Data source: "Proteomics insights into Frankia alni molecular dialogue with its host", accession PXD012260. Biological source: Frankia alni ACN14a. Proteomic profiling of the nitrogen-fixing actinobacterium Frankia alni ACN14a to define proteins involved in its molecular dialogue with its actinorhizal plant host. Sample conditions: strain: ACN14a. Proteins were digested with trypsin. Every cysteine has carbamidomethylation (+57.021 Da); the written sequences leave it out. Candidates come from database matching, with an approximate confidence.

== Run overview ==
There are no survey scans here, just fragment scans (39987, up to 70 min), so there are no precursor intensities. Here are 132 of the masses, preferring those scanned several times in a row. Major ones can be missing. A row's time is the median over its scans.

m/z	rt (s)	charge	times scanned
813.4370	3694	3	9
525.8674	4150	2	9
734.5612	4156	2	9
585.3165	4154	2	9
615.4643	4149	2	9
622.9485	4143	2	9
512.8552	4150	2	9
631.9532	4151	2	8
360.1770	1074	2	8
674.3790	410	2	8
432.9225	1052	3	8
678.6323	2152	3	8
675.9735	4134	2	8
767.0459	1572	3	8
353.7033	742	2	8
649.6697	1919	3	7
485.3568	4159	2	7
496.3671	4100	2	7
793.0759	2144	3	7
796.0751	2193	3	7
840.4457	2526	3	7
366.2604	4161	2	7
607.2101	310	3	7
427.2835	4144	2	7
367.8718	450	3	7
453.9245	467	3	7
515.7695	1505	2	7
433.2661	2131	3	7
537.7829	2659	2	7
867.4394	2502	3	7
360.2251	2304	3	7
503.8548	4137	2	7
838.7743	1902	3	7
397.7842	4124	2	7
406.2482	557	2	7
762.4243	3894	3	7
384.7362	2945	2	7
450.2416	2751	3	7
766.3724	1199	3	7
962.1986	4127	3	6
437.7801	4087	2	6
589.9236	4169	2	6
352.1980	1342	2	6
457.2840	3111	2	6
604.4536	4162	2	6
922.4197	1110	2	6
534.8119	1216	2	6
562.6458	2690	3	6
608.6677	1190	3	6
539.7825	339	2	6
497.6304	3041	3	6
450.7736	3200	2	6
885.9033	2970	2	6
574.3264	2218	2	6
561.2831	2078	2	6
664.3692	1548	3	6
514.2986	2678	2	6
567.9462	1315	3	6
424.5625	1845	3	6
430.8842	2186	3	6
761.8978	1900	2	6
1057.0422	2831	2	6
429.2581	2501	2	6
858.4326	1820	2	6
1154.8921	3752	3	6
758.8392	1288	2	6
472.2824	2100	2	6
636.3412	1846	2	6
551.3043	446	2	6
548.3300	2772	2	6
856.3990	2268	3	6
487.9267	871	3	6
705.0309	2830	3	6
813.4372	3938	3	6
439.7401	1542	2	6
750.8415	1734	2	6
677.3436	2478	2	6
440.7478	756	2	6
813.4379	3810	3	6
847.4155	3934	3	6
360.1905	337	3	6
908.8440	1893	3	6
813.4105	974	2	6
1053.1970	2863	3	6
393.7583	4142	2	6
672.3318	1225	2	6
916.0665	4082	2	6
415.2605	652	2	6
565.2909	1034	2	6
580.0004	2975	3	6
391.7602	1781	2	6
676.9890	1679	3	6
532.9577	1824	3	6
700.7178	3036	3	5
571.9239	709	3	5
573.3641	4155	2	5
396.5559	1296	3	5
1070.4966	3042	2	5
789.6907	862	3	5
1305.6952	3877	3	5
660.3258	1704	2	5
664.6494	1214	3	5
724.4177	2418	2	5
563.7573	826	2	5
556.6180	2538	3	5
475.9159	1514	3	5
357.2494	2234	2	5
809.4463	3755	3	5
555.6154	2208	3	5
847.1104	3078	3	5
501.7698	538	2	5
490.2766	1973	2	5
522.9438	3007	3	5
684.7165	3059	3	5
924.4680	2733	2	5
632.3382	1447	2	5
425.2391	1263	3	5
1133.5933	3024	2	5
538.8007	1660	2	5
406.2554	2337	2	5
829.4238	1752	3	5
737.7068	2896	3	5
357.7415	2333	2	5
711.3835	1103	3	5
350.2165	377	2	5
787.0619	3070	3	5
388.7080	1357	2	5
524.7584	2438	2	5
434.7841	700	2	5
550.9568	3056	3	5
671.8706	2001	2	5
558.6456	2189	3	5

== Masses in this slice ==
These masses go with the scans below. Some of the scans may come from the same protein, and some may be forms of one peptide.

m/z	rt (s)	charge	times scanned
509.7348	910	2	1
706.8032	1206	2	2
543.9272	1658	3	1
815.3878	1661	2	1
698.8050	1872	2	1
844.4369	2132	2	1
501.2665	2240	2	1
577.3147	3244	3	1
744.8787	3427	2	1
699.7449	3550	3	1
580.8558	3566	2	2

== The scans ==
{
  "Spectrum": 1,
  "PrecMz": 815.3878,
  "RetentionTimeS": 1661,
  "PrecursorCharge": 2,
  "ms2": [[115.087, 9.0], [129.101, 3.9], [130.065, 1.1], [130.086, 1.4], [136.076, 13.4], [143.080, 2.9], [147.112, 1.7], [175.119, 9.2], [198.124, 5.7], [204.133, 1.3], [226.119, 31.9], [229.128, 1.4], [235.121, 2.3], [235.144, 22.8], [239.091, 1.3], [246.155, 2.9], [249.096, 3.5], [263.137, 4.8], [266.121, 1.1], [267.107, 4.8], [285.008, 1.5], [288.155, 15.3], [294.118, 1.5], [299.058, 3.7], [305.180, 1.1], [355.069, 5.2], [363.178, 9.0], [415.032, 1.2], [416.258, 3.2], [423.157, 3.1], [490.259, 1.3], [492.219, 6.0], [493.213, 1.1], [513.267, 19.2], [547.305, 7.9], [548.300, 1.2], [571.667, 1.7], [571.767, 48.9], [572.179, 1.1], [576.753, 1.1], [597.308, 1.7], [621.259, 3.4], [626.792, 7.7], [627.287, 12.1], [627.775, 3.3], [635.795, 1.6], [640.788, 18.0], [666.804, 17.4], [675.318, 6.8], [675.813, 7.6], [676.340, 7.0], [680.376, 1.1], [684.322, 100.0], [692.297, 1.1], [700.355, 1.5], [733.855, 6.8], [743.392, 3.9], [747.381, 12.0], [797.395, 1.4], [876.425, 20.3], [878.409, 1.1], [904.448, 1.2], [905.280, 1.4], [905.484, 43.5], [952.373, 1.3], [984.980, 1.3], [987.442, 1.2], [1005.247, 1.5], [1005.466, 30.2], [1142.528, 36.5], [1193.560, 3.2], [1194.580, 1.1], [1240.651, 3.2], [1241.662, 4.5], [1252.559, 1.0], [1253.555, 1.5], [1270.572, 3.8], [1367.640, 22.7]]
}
Assignment: YVPQHEEAEMGLAR
Probability correct: 99%
Marked peaks: y_1 (175.119) | y_2 (246.155) | y_4 (416.258) | y_5 (547.305) | y_6 (676.340) | y_7 (747.381) | y_8 (876.425) | y_9 (1005.466) | y_10 (1142.528) | y_10^2 (571.767) | y_11 (1270.572) | y_11^2 (635.795) | y_12 (1367.640) | y_12^2 (684.322) | y_13^2 (733.855) | b_2 (263.137) | y_2-NH3 (229.128) | y_9-H2O (987.442) | y_11-H2O (1252.559) | y_11-NH3 (1253.555) | y_11-H2O^2 (626.792) | y_11-NH3^2 (627.287) | y_12-H2O^2 (675.318) | y_12-NH3^2 (675.813) | a_2 (235.144) | internal PQ-CO (198.124) | internal PQ (226.119) | internal HE-H2O (249.096) | internal HE (267.107) | internal PQH (363.178) | internal PQHE (492.219) | internal PQHEE (621.259) | internal PQHEEA (692.297) | Y immonium (136.076)

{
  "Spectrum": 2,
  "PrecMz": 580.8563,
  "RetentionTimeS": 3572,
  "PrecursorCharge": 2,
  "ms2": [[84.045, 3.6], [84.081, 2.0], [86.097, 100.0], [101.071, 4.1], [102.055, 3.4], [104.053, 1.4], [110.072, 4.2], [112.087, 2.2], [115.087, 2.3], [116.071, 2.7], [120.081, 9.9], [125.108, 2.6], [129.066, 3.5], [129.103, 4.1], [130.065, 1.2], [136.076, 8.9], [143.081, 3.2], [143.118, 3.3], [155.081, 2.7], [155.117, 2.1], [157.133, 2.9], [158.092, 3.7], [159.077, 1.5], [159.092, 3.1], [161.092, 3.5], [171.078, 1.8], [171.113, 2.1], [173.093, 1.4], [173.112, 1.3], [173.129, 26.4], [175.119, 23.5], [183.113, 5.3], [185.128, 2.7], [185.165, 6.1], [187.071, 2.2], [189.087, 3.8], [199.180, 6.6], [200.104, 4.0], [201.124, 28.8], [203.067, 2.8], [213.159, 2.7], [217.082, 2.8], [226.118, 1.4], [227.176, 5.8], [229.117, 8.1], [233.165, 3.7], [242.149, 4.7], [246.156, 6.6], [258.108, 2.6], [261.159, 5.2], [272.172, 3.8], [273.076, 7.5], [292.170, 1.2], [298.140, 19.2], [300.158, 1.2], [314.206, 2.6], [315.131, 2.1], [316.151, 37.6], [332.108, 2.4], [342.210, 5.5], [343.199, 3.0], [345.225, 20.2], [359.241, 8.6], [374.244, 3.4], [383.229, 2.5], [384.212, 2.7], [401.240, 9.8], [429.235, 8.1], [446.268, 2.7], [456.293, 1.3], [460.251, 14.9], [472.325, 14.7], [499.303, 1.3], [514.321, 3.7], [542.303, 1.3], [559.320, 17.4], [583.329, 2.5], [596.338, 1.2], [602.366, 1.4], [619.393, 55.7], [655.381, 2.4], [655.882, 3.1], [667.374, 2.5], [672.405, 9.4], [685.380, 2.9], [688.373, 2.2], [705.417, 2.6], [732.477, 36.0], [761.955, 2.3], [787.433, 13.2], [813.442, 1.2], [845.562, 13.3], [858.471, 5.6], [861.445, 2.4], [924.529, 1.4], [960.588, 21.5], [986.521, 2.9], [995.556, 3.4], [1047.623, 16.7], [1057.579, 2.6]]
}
Assignment: LSDLLFILAR
Probability correct: 99%
Marked peaks: y_1 (175.119) | y_2 (246.156) | y_3 (359.241) | y_4 (472.325) | y_5 (619.393) | y_6 (732.477) | y_7 (845.562) | y_8 (960.588) | y_9 (1047.623) | b_2 (201.124) | b_3 (316.151) | b_4 (429.235) | y_1-NH3 (158.092) | y_3-NH3 (342.210) | y_5-NH3 (602.366) | b_2-H2O (183.113) | b_3-H2O (298.140) | a_2 (173.129) | a_4 (401.240) | internal LA-CO (157.133) | internal LA (185.128) | internal LL-CO (199.180) | internal SD (203.067) | internal LL (227.176) | internal DL (229.117) | internal LF-CO (233.165) | internal LF (261.159) | internal LLF (374.244) | L/I immonium (86.097) | R-NH3 immonium (112.087) | F immonium (120.081)
Probably co-isolated: SLLQTAAAGAADLVDGLR/3 at m/z 581.32, with b_3 (314.206) | y_3 (345.225) | y_4 (460.251) | y_5 (559.320) | y_6 (672.405) | y_7 (787.433) | b_9 (813.442) | y_8 (858.471) | y_10 (986.521)

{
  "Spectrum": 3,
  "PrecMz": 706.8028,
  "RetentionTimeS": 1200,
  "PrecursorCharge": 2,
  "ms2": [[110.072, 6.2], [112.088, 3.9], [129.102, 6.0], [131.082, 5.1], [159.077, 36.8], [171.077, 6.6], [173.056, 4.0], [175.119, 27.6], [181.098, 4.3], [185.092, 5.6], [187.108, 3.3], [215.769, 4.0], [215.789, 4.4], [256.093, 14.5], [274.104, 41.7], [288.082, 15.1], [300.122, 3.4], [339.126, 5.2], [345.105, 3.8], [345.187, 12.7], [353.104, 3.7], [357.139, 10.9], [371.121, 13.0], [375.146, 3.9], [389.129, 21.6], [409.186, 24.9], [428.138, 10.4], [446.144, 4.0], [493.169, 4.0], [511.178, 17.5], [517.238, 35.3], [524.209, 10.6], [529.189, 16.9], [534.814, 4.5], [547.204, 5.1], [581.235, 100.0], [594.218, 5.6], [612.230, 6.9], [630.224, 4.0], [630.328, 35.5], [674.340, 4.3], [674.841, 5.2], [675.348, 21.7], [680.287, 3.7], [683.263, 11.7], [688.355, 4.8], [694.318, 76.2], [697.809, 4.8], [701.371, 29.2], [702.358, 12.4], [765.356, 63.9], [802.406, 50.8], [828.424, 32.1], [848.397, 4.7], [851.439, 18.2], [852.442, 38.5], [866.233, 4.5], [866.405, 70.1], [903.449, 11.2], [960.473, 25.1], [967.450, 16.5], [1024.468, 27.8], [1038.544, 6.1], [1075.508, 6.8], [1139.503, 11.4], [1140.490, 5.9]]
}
Assignment: TGDDGTTALGDM(+15.99)SR
Probability correct: 99%
Marked peaks: y_1 (175.119) | y_3 (409.186) | y_4 (524.209) | y_5 (581.235) | y_6 (694.318) | y_7 (765.356) | y_8 (866.405) | y_9 (967.450) | y_10 (1024.468) | y_11 (1139.503) | b_2 (159.077) | b_3 (274.104) | b_4 (389.129) | b_5 (446.144) | b_6 (547.204) | y_3-CH4SO (345.187) | y_5-CH4SO (517.238) | y_8-CH4SO (802.406) | y_8-H2O (848.397) | y_9-CH4SO (903.449) | y_10-CH4SO (960.473) | y_11-CH4SO (1075.508) | b_3-H2O (256.093) | b_4-H2O (371.121) | b_5-H2O (428.138) | b_6-H2O (529.189) | a_2 (131.082) | internal GD (173.056) | internal GDD (288.082) | internal GDDG (345.105) | R-NH3 immonium (112.088)

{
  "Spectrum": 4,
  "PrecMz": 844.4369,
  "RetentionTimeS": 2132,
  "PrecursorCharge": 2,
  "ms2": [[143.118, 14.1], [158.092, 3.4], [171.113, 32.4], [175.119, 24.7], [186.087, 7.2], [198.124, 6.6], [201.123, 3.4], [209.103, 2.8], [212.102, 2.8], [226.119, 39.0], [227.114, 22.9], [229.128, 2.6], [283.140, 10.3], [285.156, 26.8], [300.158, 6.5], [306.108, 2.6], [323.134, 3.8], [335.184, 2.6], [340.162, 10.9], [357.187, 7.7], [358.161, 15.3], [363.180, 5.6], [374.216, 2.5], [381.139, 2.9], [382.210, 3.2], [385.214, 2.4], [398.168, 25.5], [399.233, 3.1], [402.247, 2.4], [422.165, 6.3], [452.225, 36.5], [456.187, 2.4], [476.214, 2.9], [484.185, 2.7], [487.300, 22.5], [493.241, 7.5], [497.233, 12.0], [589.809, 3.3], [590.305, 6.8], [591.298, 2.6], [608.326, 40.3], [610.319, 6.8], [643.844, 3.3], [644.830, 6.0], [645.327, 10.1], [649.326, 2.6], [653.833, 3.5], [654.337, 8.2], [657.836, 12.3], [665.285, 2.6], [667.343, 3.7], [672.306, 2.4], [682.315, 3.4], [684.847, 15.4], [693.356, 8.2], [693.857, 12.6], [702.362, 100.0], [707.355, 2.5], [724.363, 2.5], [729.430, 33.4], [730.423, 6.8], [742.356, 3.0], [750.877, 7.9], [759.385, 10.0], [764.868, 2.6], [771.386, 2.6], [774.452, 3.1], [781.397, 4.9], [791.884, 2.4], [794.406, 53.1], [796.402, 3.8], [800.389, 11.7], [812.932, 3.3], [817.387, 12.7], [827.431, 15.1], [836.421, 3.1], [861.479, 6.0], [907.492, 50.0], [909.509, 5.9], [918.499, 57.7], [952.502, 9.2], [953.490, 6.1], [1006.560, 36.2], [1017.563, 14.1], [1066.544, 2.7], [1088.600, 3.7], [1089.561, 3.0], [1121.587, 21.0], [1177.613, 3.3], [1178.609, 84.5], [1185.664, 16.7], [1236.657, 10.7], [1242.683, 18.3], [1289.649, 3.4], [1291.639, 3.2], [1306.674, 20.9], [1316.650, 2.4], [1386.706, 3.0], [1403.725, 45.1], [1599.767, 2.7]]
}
Assignment: VANPQGDVLWRPGAHA
Probability correct: 99%
Marked peaks: y_2 (227.114) | y_5 (452.225) | y_6 (608.326) | y_7 (794.406) | y_8 (907.492) | y_9 (1006.560) | y_10 (1121.587) | y_11 (1178.609) | y_11^2 (589.809) | y_12 (1306.674) | y_12^2 (653.833) | y_13 (1403.725) | y_13^2 (702.362) | y_14^2 (759.385) | b_2 (171.113) | b_3 (285.156) | b_4 (382.210) | b_7 (682.315) | b_11 (1236.657) | y_2-H2O (209.103) | y_6-NH3 (591.298) | y_12-NH3 (1289.649) | y_12-H2O^2 (644.830) | y_12-NH3^2 (645.327) | y_13-NH3 (1386.706) | y_13-H2O^2 (693.356) | y_13-NH3^2 (693.857) | y_14-NH3^2 (750.877) | b_5-NH3 (493.241) | b_7-NH3 (665.285) | b_11-NH3^2 (610.319) | a_2 (143.118) | internal AN-CO (158.092) | internal AN (186.087) | internal PQ-CO (198.124) | internal NP (212.102) | internal PQ (226.119) | internal ANP (283.140) | internal NPQ (340.162) | internal PGAH (363.180) | internal PQGD (398.168) | internal PQGDV (497.233)
Probably co-isolated: VAEM(+15.99)GPAVGSSTLAQVR/2 at m/z 844.94, with y_1 (175.119) | b_3 (300.158) | y_3 (402.247) | b_7 (672.306) | y_7 (774.452) | y_8 (861.479) | y_9 (918.499) | y_10 (1017.563) | y_11 (1088.600) | y_12 (1185.664) | y_13 (1242.683)

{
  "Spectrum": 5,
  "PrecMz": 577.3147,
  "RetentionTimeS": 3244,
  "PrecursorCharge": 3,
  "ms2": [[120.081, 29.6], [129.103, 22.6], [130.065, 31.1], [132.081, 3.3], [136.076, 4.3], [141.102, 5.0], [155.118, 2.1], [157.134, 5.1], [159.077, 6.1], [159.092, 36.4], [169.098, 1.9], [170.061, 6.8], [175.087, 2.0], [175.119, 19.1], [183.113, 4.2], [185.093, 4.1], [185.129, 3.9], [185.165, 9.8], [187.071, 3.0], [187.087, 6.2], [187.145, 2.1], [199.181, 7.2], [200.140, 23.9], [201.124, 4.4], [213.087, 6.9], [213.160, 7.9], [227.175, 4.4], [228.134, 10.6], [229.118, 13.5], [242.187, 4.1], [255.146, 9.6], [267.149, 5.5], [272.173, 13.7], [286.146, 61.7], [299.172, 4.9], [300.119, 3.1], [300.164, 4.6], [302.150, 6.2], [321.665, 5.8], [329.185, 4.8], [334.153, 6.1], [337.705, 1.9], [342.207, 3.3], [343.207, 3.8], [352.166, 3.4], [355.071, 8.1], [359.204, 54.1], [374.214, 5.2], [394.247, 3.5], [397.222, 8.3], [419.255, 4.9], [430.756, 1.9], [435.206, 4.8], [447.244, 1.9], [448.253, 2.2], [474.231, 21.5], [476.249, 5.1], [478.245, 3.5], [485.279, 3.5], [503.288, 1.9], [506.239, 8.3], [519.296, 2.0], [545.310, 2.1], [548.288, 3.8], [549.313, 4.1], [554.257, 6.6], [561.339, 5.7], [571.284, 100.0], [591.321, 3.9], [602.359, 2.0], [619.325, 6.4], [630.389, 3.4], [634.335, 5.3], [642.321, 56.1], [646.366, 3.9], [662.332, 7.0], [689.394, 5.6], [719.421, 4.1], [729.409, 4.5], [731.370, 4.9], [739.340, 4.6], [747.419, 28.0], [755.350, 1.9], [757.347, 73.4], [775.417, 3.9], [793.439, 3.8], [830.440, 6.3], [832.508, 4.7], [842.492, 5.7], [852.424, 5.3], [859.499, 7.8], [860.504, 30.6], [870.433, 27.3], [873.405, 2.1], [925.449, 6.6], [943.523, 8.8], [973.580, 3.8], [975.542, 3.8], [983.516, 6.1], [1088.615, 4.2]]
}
Assignment: IKATFWLLDAPDSPR
Probability correct: 99%
Marked peaks: y_1 (175.119) | y_2 (272.173) | y_3 (359.204) | y_4 (474.231) | y_5 (571.284) | y_5^2 (286.146) | y_6 (642.321) | y_6^2 (321.665) | y_7 (757.347) | y_8 (870.433) | y_9 (983.516) | b_2 (242.187) | b_5 (561.339) | b_6 (747.419) | b_6^2 (374.214) | b_7 (860.504) | b_7^2 (430.756) | b_8 (973.580) | b_9 (1088.615) | y_2-NH3 (255.146) | y_5-NH3 (554.257) | y_7-H2O (739.340) | y_8-H2O (852.424) | b_6-H2O (729.409) | b_7-H2O (842.492) | a_6 (719.421) | a_7 (832.508) | internal AP-CO (141.102) | internal DA-CO (159.077) | internal AP (169.098) | internal SP (185.093) | internal DA (187.071) | internal LL-CO (199.181) | internal KA (200.140) | internal LD-CO (201.124) | internal PD (213.087) | internal LL (227.175) | internal LD (229.118) | internal PDS (300.119) | internal FW (334.153) | internal TFW (435.206) | internal KATF (448.253) | internal ATFW (506.239) | internal TFWL (548.288) | F immonium (120.081) | W immonium (159.092)

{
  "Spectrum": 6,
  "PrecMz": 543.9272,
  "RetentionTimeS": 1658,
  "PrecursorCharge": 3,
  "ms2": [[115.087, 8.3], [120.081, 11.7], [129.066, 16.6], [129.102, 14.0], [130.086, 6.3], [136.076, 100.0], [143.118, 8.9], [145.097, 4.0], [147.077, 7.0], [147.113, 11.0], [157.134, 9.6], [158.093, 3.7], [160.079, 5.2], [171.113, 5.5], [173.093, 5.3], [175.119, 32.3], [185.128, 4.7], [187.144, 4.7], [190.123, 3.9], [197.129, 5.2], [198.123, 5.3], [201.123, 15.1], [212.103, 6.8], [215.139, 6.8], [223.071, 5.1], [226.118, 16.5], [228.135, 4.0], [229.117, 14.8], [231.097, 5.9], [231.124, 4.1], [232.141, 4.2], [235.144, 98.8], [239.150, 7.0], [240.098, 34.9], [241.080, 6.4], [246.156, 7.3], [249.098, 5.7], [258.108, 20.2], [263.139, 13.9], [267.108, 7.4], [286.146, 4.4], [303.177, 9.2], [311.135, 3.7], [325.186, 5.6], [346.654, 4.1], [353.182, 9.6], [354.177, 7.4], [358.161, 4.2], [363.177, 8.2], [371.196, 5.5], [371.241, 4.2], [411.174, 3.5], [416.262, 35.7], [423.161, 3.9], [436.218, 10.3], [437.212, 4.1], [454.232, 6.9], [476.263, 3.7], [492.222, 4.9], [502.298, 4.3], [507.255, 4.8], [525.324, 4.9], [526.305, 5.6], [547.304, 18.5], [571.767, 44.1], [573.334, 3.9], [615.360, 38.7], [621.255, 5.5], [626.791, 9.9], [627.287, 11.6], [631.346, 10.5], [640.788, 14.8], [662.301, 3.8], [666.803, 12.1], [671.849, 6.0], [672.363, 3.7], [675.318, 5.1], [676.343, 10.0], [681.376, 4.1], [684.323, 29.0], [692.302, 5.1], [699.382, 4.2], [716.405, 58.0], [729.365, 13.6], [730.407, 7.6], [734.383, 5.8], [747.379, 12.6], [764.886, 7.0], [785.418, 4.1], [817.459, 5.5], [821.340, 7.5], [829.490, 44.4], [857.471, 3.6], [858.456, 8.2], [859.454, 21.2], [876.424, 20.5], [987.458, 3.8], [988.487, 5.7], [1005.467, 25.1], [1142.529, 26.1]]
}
Same neutral mass as scan 1, in a different charge state and at about the same time. Shared peaks include that scan's y_5, y_6, y_7, y_8, y_9, y_10, y_10^2 and y_12^2.
Assignment: YVPQHEEAEMGLAR
Probability correct: 99%
Marked peaks: y_1 (175.119) | y_2 (246.156) | y_4 (416.262) | y_5 (547.304) | y_6 (676.343) | y_7 (747.379) | y_8 (876.424) | y_9 (1005.467) | y_10 (1142.529) | y_10^2 (571.767) | y_12^2 (684.323) | b_2 (263.139) | y_1-NH3 (158.093) | y_7-H2O (729.365) | y_9-H2O (987.458) | y_11-H2O^2 (626.791) | y_11-NH3^2 (627.287) | y_12-H2O^2 (675.318) | a_2 (235.144) | internal GL-CO (143.118) | internal LA-CO (157.134) | internal GL (171.113) | internal LA (185.128) | internal VP (197.129) | internal PQ-CO (198.123) | internal PQ (226.118) | internal HE-H2O (249.098) | internal HE (267.108) | internal VPQ (325.186) | internal PQH (363.177) | internal PQHE (492.222) | internal PQHEEA (692.302) | Y immonium (136.076)

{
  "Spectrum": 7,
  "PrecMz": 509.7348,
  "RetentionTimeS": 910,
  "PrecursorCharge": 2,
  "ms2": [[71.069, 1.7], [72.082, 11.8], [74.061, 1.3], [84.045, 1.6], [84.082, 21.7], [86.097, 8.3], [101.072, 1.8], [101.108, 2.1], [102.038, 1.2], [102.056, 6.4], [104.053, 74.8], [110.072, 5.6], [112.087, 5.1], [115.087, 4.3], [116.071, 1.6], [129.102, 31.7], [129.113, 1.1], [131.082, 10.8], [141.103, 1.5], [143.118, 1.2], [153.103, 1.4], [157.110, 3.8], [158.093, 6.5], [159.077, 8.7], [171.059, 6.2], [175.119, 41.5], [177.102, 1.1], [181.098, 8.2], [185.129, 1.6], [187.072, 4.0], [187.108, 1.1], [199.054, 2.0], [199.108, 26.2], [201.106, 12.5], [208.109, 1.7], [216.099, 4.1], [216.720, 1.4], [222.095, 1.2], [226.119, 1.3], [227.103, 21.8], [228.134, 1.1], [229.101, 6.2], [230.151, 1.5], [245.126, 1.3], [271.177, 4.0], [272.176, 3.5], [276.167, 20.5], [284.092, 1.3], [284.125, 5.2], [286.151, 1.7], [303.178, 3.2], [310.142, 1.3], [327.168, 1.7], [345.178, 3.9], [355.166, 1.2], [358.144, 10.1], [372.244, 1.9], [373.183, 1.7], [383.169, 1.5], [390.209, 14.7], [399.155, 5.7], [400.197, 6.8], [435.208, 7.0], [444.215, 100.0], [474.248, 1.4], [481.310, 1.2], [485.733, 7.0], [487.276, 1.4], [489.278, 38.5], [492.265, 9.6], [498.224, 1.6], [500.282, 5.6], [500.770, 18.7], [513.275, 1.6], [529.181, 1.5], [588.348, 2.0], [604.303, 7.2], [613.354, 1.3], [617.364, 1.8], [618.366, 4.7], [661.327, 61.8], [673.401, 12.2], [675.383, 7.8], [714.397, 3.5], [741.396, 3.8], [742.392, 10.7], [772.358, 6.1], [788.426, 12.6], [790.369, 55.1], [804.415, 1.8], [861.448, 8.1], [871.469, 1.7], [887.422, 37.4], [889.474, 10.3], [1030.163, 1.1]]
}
Assignment: MPEGDVSQR
Probability correct: 99%
Marked peaks: y_1 (175.119) | y_2 (303.178) | y_3 (390.209) | y_4 (489.278) | y_5 (604.303) | y_6 (661.327) | y_7 (790.369) | y_8 (887.422) | y_8^2 (444.215) | b_2 (229.101) | b_3 (358.144) | y_1-H2O (157.110) | y_1-NH3 (158.093) | y_2-NH3 (286.151) | y_3-NH3 (373.183) | y_7-H2O (772.358) | y_8-H2O^2 (435.208) | a_2 (201.106) | internal EG-CO (159.077) | internal EG (187.072) | internal VS (187.108) | internal PE-CO (199.108) | internal SQ (216.099) | internal PE (227.103) | internal PEG (284.125) | V immonium (72.082) | E-H2O immonium (84.045) | Q immonium (101.072) | E immonium (102.056) | M immonium (104.053) | R-NH3 immonium (112.087) | R immonium (129.113)

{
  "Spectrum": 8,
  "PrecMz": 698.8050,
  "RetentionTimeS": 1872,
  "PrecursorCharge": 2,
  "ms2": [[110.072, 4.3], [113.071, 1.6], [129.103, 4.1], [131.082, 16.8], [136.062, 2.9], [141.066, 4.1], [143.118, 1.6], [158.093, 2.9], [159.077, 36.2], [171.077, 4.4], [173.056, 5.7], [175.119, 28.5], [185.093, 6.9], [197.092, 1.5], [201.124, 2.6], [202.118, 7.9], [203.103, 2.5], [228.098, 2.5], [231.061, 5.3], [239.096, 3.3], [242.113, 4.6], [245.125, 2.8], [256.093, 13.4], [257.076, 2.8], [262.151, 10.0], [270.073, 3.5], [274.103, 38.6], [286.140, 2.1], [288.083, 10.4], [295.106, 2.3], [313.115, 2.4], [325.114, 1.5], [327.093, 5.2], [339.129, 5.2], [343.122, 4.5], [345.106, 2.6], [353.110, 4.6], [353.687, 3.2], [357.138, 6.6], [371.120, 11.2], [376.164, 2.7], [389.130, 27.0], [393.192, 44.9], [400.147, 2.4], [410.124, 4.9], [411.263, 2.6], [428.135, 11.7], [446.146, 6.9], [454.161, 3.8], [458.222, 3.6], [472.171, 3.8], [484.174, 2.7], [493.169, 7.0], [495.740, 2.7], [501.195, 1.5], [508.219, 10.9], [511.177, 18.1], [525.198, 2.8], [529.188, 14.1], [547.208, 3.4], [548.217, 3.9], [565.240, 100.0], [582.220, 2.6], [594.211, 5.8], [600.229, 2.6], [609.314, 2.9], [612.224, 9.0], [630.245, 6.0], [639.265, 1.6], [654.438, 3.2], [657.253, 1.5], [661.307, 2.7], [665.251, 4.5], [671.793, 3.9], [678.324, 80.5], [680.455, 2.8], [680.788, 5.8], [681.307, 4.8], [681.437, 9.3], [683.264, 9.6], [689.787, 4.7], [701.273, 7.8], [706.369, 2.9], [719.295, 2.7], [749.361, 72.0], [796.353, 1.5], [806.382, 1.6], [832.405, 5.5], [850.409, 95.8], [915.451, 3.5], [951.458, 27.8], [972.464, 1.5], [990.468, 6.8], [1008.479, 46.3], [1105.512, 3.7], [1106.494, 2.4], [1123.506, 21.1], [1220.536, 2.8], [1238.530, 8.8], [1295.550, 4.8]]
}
Compared with scan 3, the neutral mass is about 16.00 Da lighter. The peaks in common include scan 3's b_2, b_3, b_4 and y_1. Shifted by that mass: that scan's y_3 to 393.192, y_4 to 508.219, y_5 to 565.240, y_6 to 678.324, y_7 to 749.361.
Assignment: TGDDGTTALGDMSR
Probability correct: 99%
Marked peaks: y_1 (175.119) | y_2 (262.151) | y_3 (393.192) | y_4 (508.219) | y_5 (565.240) | y_6 (678.324) | y_7 (749.361) | y_8 (850.409) | y_9 (951.458) | y_10 (1008.479) | y_11 (1123.506) | y_12 (1238.530) | y_13 (1295.550) | b_2 (159.077) | b_3 (274.103) | b_4 (389.130) | y_1-NH3 (158.093) | y_2-NH3 (245.125) | y_3-NH3 (376.164) | y_5-NH3 (548.217) | y_8-H2O (832.405) | y_10-H2O (990.468) | y_10-H2O^2 (495.740) | b_2-H2O (141.066) | b_3-H2O (256.093) | b_4-H2O (371.120) | b_6-H2O (529.188) | b_8-H2O (701.273) | a_2 (131.082) | internal GD (173.056) | internal TT-H2O (185.093) | internal TT (203.103) | internal DD (231.061) | internal LGD (286.140) | internal GDD (288.083) | internal GDDG (345.106)

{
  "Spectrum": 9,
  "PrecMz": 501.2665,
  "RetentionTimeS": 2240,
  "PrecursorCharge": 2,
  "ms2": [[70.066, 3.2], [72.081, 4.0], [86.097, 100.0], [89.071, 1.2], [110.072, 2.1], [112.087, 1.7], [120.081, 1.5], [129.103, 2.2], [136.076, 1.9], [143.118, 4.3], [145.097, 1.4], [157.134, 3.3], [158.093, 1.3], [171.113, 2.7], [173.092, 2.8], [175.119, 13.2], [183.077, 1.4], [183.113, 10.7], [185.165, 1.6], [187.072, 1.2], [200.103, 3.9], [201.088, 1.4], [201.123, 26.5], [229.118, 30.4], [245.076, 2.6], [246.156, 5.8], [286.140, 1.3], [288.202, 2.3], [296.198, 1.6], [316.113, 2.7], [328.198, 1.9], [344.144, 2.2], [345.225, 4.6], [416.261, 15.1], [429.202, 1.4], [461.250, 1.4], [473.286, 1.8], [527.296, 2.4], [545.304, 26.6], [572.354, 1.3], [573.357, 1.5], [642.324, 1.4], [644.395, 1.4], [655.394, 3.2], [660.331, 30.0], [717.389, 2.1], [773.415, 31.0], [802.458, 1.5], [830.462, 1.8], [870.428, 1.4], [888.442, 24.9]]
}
Assignment: IDLDEAVAR
Probability correct: 99%
Marked peaks: y_1 (175.119) | y_2 (246.156) | y_3 (345.225) | y_4 (416.261) | y_5 (545.304) | y_6 (660.331) | y_7 (773.415) | y_8 (888.442) | b_2 (229.118) | y_1-NH3 (158.093) | y_3-NH3 (328.198) | y_5-H2O (527.296) | y_6-H2O (642.324) | y_8-H2O (870.428) | a_2 (201.123) | internal AV-CO (143.118) | internal AV (171.113) | internal EA-CO (173.092) | internal EA-H2O (183.077) | internal EA (201.088) | internal DE (245.076) | internal DEA (316.113) | internal DLD (344.144) | internal LDEA (429.202) | V immonium (72.081) | L/I immonium (86.097) | R-NH3 immonium (112.087)

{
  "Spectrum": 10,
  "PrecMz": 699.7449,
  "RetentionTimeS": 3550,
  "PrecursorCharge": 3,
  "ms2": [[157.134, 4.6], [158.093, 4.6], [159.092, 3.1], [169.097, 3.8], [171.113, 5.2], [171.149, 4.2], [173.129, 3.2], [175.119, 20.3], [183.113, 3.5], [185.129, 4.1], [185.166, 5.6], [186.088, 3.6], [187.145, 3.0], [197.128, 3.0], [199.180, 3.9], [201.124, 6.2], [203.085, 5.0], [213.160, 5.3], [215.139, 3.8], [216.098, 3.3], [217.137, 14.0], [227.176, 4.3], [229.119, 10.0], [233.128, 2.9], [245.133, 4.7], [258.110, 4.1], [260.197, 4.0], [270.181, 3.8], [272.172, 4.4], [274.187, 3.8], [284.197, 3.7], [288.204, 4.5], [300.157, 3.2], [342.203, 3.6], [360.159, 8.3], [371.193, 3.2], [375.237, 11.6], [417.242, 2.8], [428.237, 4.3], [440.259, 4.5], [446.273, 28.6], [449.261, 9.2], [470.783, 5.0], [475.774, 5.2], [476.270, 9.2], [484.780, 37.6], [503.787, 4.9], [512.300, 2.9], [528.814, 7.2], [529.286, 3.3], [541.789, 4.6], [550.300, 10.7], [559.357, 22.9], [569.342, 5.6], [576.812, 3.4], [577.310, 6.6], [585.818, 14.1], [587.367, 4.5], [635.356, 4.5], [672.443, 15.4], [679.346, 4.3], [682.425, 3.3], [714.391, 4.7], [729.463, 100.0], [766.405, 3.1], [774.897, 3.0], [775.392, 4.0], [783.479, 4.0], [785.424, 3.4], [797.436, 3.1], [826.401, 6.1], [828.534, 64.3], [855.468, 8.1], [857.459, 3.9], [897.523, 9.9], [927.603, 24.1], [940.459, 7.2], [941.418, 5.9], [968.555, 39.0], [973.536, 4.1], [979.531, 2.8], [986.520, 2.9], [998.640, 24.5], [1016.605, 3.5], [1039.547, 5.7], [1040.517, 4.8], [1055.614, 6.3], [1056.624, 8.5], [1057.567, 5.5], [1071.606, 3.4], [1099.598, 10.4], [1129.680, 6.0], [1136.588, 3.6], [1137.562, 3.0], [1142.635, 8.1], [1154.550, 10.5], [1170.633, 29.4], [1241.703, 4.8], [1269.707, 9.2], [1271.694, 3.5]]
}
Assignment: LLRGEITNAMAVVGLLATVR
Probability correct: 99%
Marked peaks: y_1 (175.119) | y_2 (274.187) | y_3 (375.237) | y_4 (446.273) | y_5 (559.357) | y_6 (672.443) | y_7 (729.463) | y_8 (828.534) | y_9 (927.603) | y_10 (998.640) | y_11 (1129.680) | b_2 (227.176) | b_5 (569.342) | b_6 (682.425) | b_7 (783.479) | b_8 (897.523) | b_8^2 (449.261) | b_9 (968.555) | b_9^2 (484.780) | b_10 (1099.598) | b_10^2 (550.300) | b_11 (1170.633) | b_11^2 (585.818) | b_12 (1269.707) | b_12^2 (635.356) | y_1-NH3 (158.093) | b_8-H2O^2 (440.259) | b_9-H2O^2 (475.774) | b_9-NH3^2 (476.270) | b_10-NH3^2 (541.789) | b_11-H2O^2 (576.812) | b_11-NH3^2 (577.310) | a_2 (199.180) | a_10 (1071.606) | a_11 (1142.635) | a_12 (1241.703) | internal LA-CO (157.134) | internal AV (171.113) | internal TV-CO (173.129) | internal TV-H2O (183.113) | internal LA (185.129) | internal NA (186.088) | internal IT-CO (187.145) | internal IT-H2O (197.128) | internal TV (201.124) | internal AM (203.085) | internal IT (215.139) | internal TN (216.098) | internal AVV (270.181) | internal GLL (284.197) | internal GEI (300.157)
Probably co-isolated: MLDVNFFDELR/2 at m/z 699.84, with b_2 (245.133) | y_2 (288.204) | b_3 (360.159) | y_5 (679.346) | y_7 (940.459) | y_9 (1154.550)

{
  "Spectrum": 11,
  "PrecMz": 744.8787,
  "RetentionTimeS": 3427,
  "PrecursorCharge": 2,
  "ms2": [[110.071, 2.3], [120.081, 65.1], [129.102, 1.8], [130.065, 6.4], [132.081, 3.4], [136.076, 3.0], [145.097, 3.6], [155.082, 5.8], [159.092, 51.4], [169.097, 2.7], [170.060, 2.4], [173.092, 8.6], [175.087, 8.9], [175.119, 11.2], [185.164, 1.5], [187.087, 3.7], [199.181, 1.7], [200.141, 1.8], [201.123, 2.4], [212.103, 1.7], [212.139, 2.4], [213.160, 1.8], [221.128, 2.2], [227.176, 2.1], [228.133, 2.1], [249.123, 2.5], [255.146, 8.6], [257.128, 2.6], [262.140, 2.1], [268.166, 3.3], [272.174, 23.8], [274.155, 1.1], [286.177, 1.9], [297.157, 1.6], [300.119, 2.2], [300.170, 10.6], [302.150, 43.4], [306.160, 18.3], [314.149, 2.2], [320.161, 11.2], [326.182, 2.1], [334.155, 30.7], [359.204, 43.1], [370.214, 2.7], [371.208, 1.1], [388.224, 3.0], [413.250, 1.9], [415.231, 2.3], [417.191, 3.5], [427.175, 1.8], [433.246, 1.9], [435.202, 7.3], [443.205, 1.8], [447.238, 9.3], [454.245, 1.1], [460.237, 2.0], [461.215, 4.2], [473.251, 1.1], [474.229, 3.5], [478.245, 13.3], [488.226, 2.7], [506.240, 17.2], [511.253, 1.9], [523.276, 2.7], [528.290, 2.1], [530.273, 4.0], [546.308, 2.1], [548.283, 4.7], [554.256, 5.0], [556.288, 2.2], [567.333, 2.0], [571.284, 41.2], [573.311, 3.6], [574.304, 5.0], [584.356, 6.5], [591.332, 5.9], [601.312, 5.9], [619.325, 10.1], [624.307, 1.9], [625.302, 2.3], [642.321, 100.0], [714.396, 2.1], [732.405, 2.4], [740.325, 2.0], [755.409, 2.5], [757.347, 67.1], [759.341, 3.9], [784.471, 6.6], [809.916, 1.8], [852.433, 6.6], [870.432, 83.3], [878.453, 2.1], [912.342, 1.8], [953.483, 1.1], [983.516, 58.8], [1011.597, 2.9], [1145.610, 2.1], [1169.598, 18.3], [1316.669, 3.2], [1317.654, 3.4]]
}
Relative to scan 5, the neutral mass is about 241.18 Da lighter. Recurring here: scan 5's y_2, y_3, y_4, y_5, y_6, y_7, y_8 and y_9. Shifted by that mass: that scan's b_5 to 320.161 (b_3 here), b_6 to 506.240 (b_4 here), b_7 to 619.325 (b_5 here), b_8 to 732.405 (b_6 here).
Assignment: ATFWLLDAPDSPR
Probability correct: 99%
Marked peaks: y_1 (175.119) | y_2 (272.174) | y_3 (359.204) | y_4 (474.229) | y_5 (571.284) | y_6 (642.321) | y_7 (757.347) | y_8 (870.432) | y_9 (983.516) | y_10 (1169.598) | y_11 (1316.669) | b_2 (173.092) | b_3 (320.161) | b_4 (506.240) | b_5 (619.325) | b_6 (732.405) | y_2-NH3 (255.146) | y_5-NH3 (554.256) | y_6-H2O (624.307) | y_7-NH3 (740.325) | b_2-H2O (155.082) | b_3-H2O (302.150) | b_4-H2O (488.226) | b_5-H2O (601.312) | b_6-H2O (714.396) | a_2 (145.097) | a_4 (478.245) | a_5 (591.332) | internal AP (169.097) | internal LL-CO (199.181) | internal TF-CO (221.128) | internal LL (227.176) | internal TF (249.123) | internal PDS (300.119) | internal WL (300.170) | internal FW-CO (306.160) | internal FW (334.155) | internal TFW-H2O (417.191) | internal TFW (435.202) | internal FWL (447.238) | internal TFWL (548.283) | F immonium (120.081) | W immonium (159.092)

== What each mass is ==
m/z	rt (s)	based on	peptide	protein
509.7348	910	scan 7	MPEGDVSQR	nudF
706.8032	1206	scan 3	TGDDGTTALGDM(+15.99)SR	Corrinoid adenosyltransferase (Q0RDB8)
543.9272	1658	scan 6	YVPQHEEAEMGLAR	nudF
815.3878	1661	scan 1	YVPQHEEAEMGLAR	nudF
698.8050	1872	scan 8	TGDDGTTALGDMSR	Corrinoid adenosyltransferase (Q0RDB8)
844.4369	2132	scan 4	VANPQGDVLWRPGAHA	Corrinoid adenosyltransferase (Q0RDB8)
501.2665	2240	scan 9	IDLDEAVAR	nudF
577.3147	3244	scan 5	IKATFWLLDAPDSPR	Glutamine amidotransferase type-2 domain-containing protein (Q0RBD9)
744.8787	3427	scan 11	ATFWLLDAPDSPR	Glutamine amidotransferase type-2 domain-containing protein (Q0RBD9)
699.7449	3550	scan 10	LLRGEITNAMAVVGLLATVR	nudF
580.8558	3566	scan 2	LSDLLFILAR	Corrinoid adenosyltransferase (Q0RDB8)

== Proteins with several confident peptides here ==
- Scans 1, 6, 7, 9 and 10: 4 peptides of ADP-ribose pyrophosphatase (nudF, Q0RFC8). These scans cover residues 31-39 and 141-183 of its 207 residues.
- Scans 2, 3, 4 and 8: 3 peptides of Corrinoid adenosyltransferase (FRAAL5927, Q0RDB8). These scans cover residues 12-25 and 165-190 of its 190 residues.
- Scans 5 and 11: 2 peptides of Glutamine amidotransferase type-2 domain-containing protein (FRAAL6624, Q0RBD9). These scans cover residues 14-28 of its 296 residues.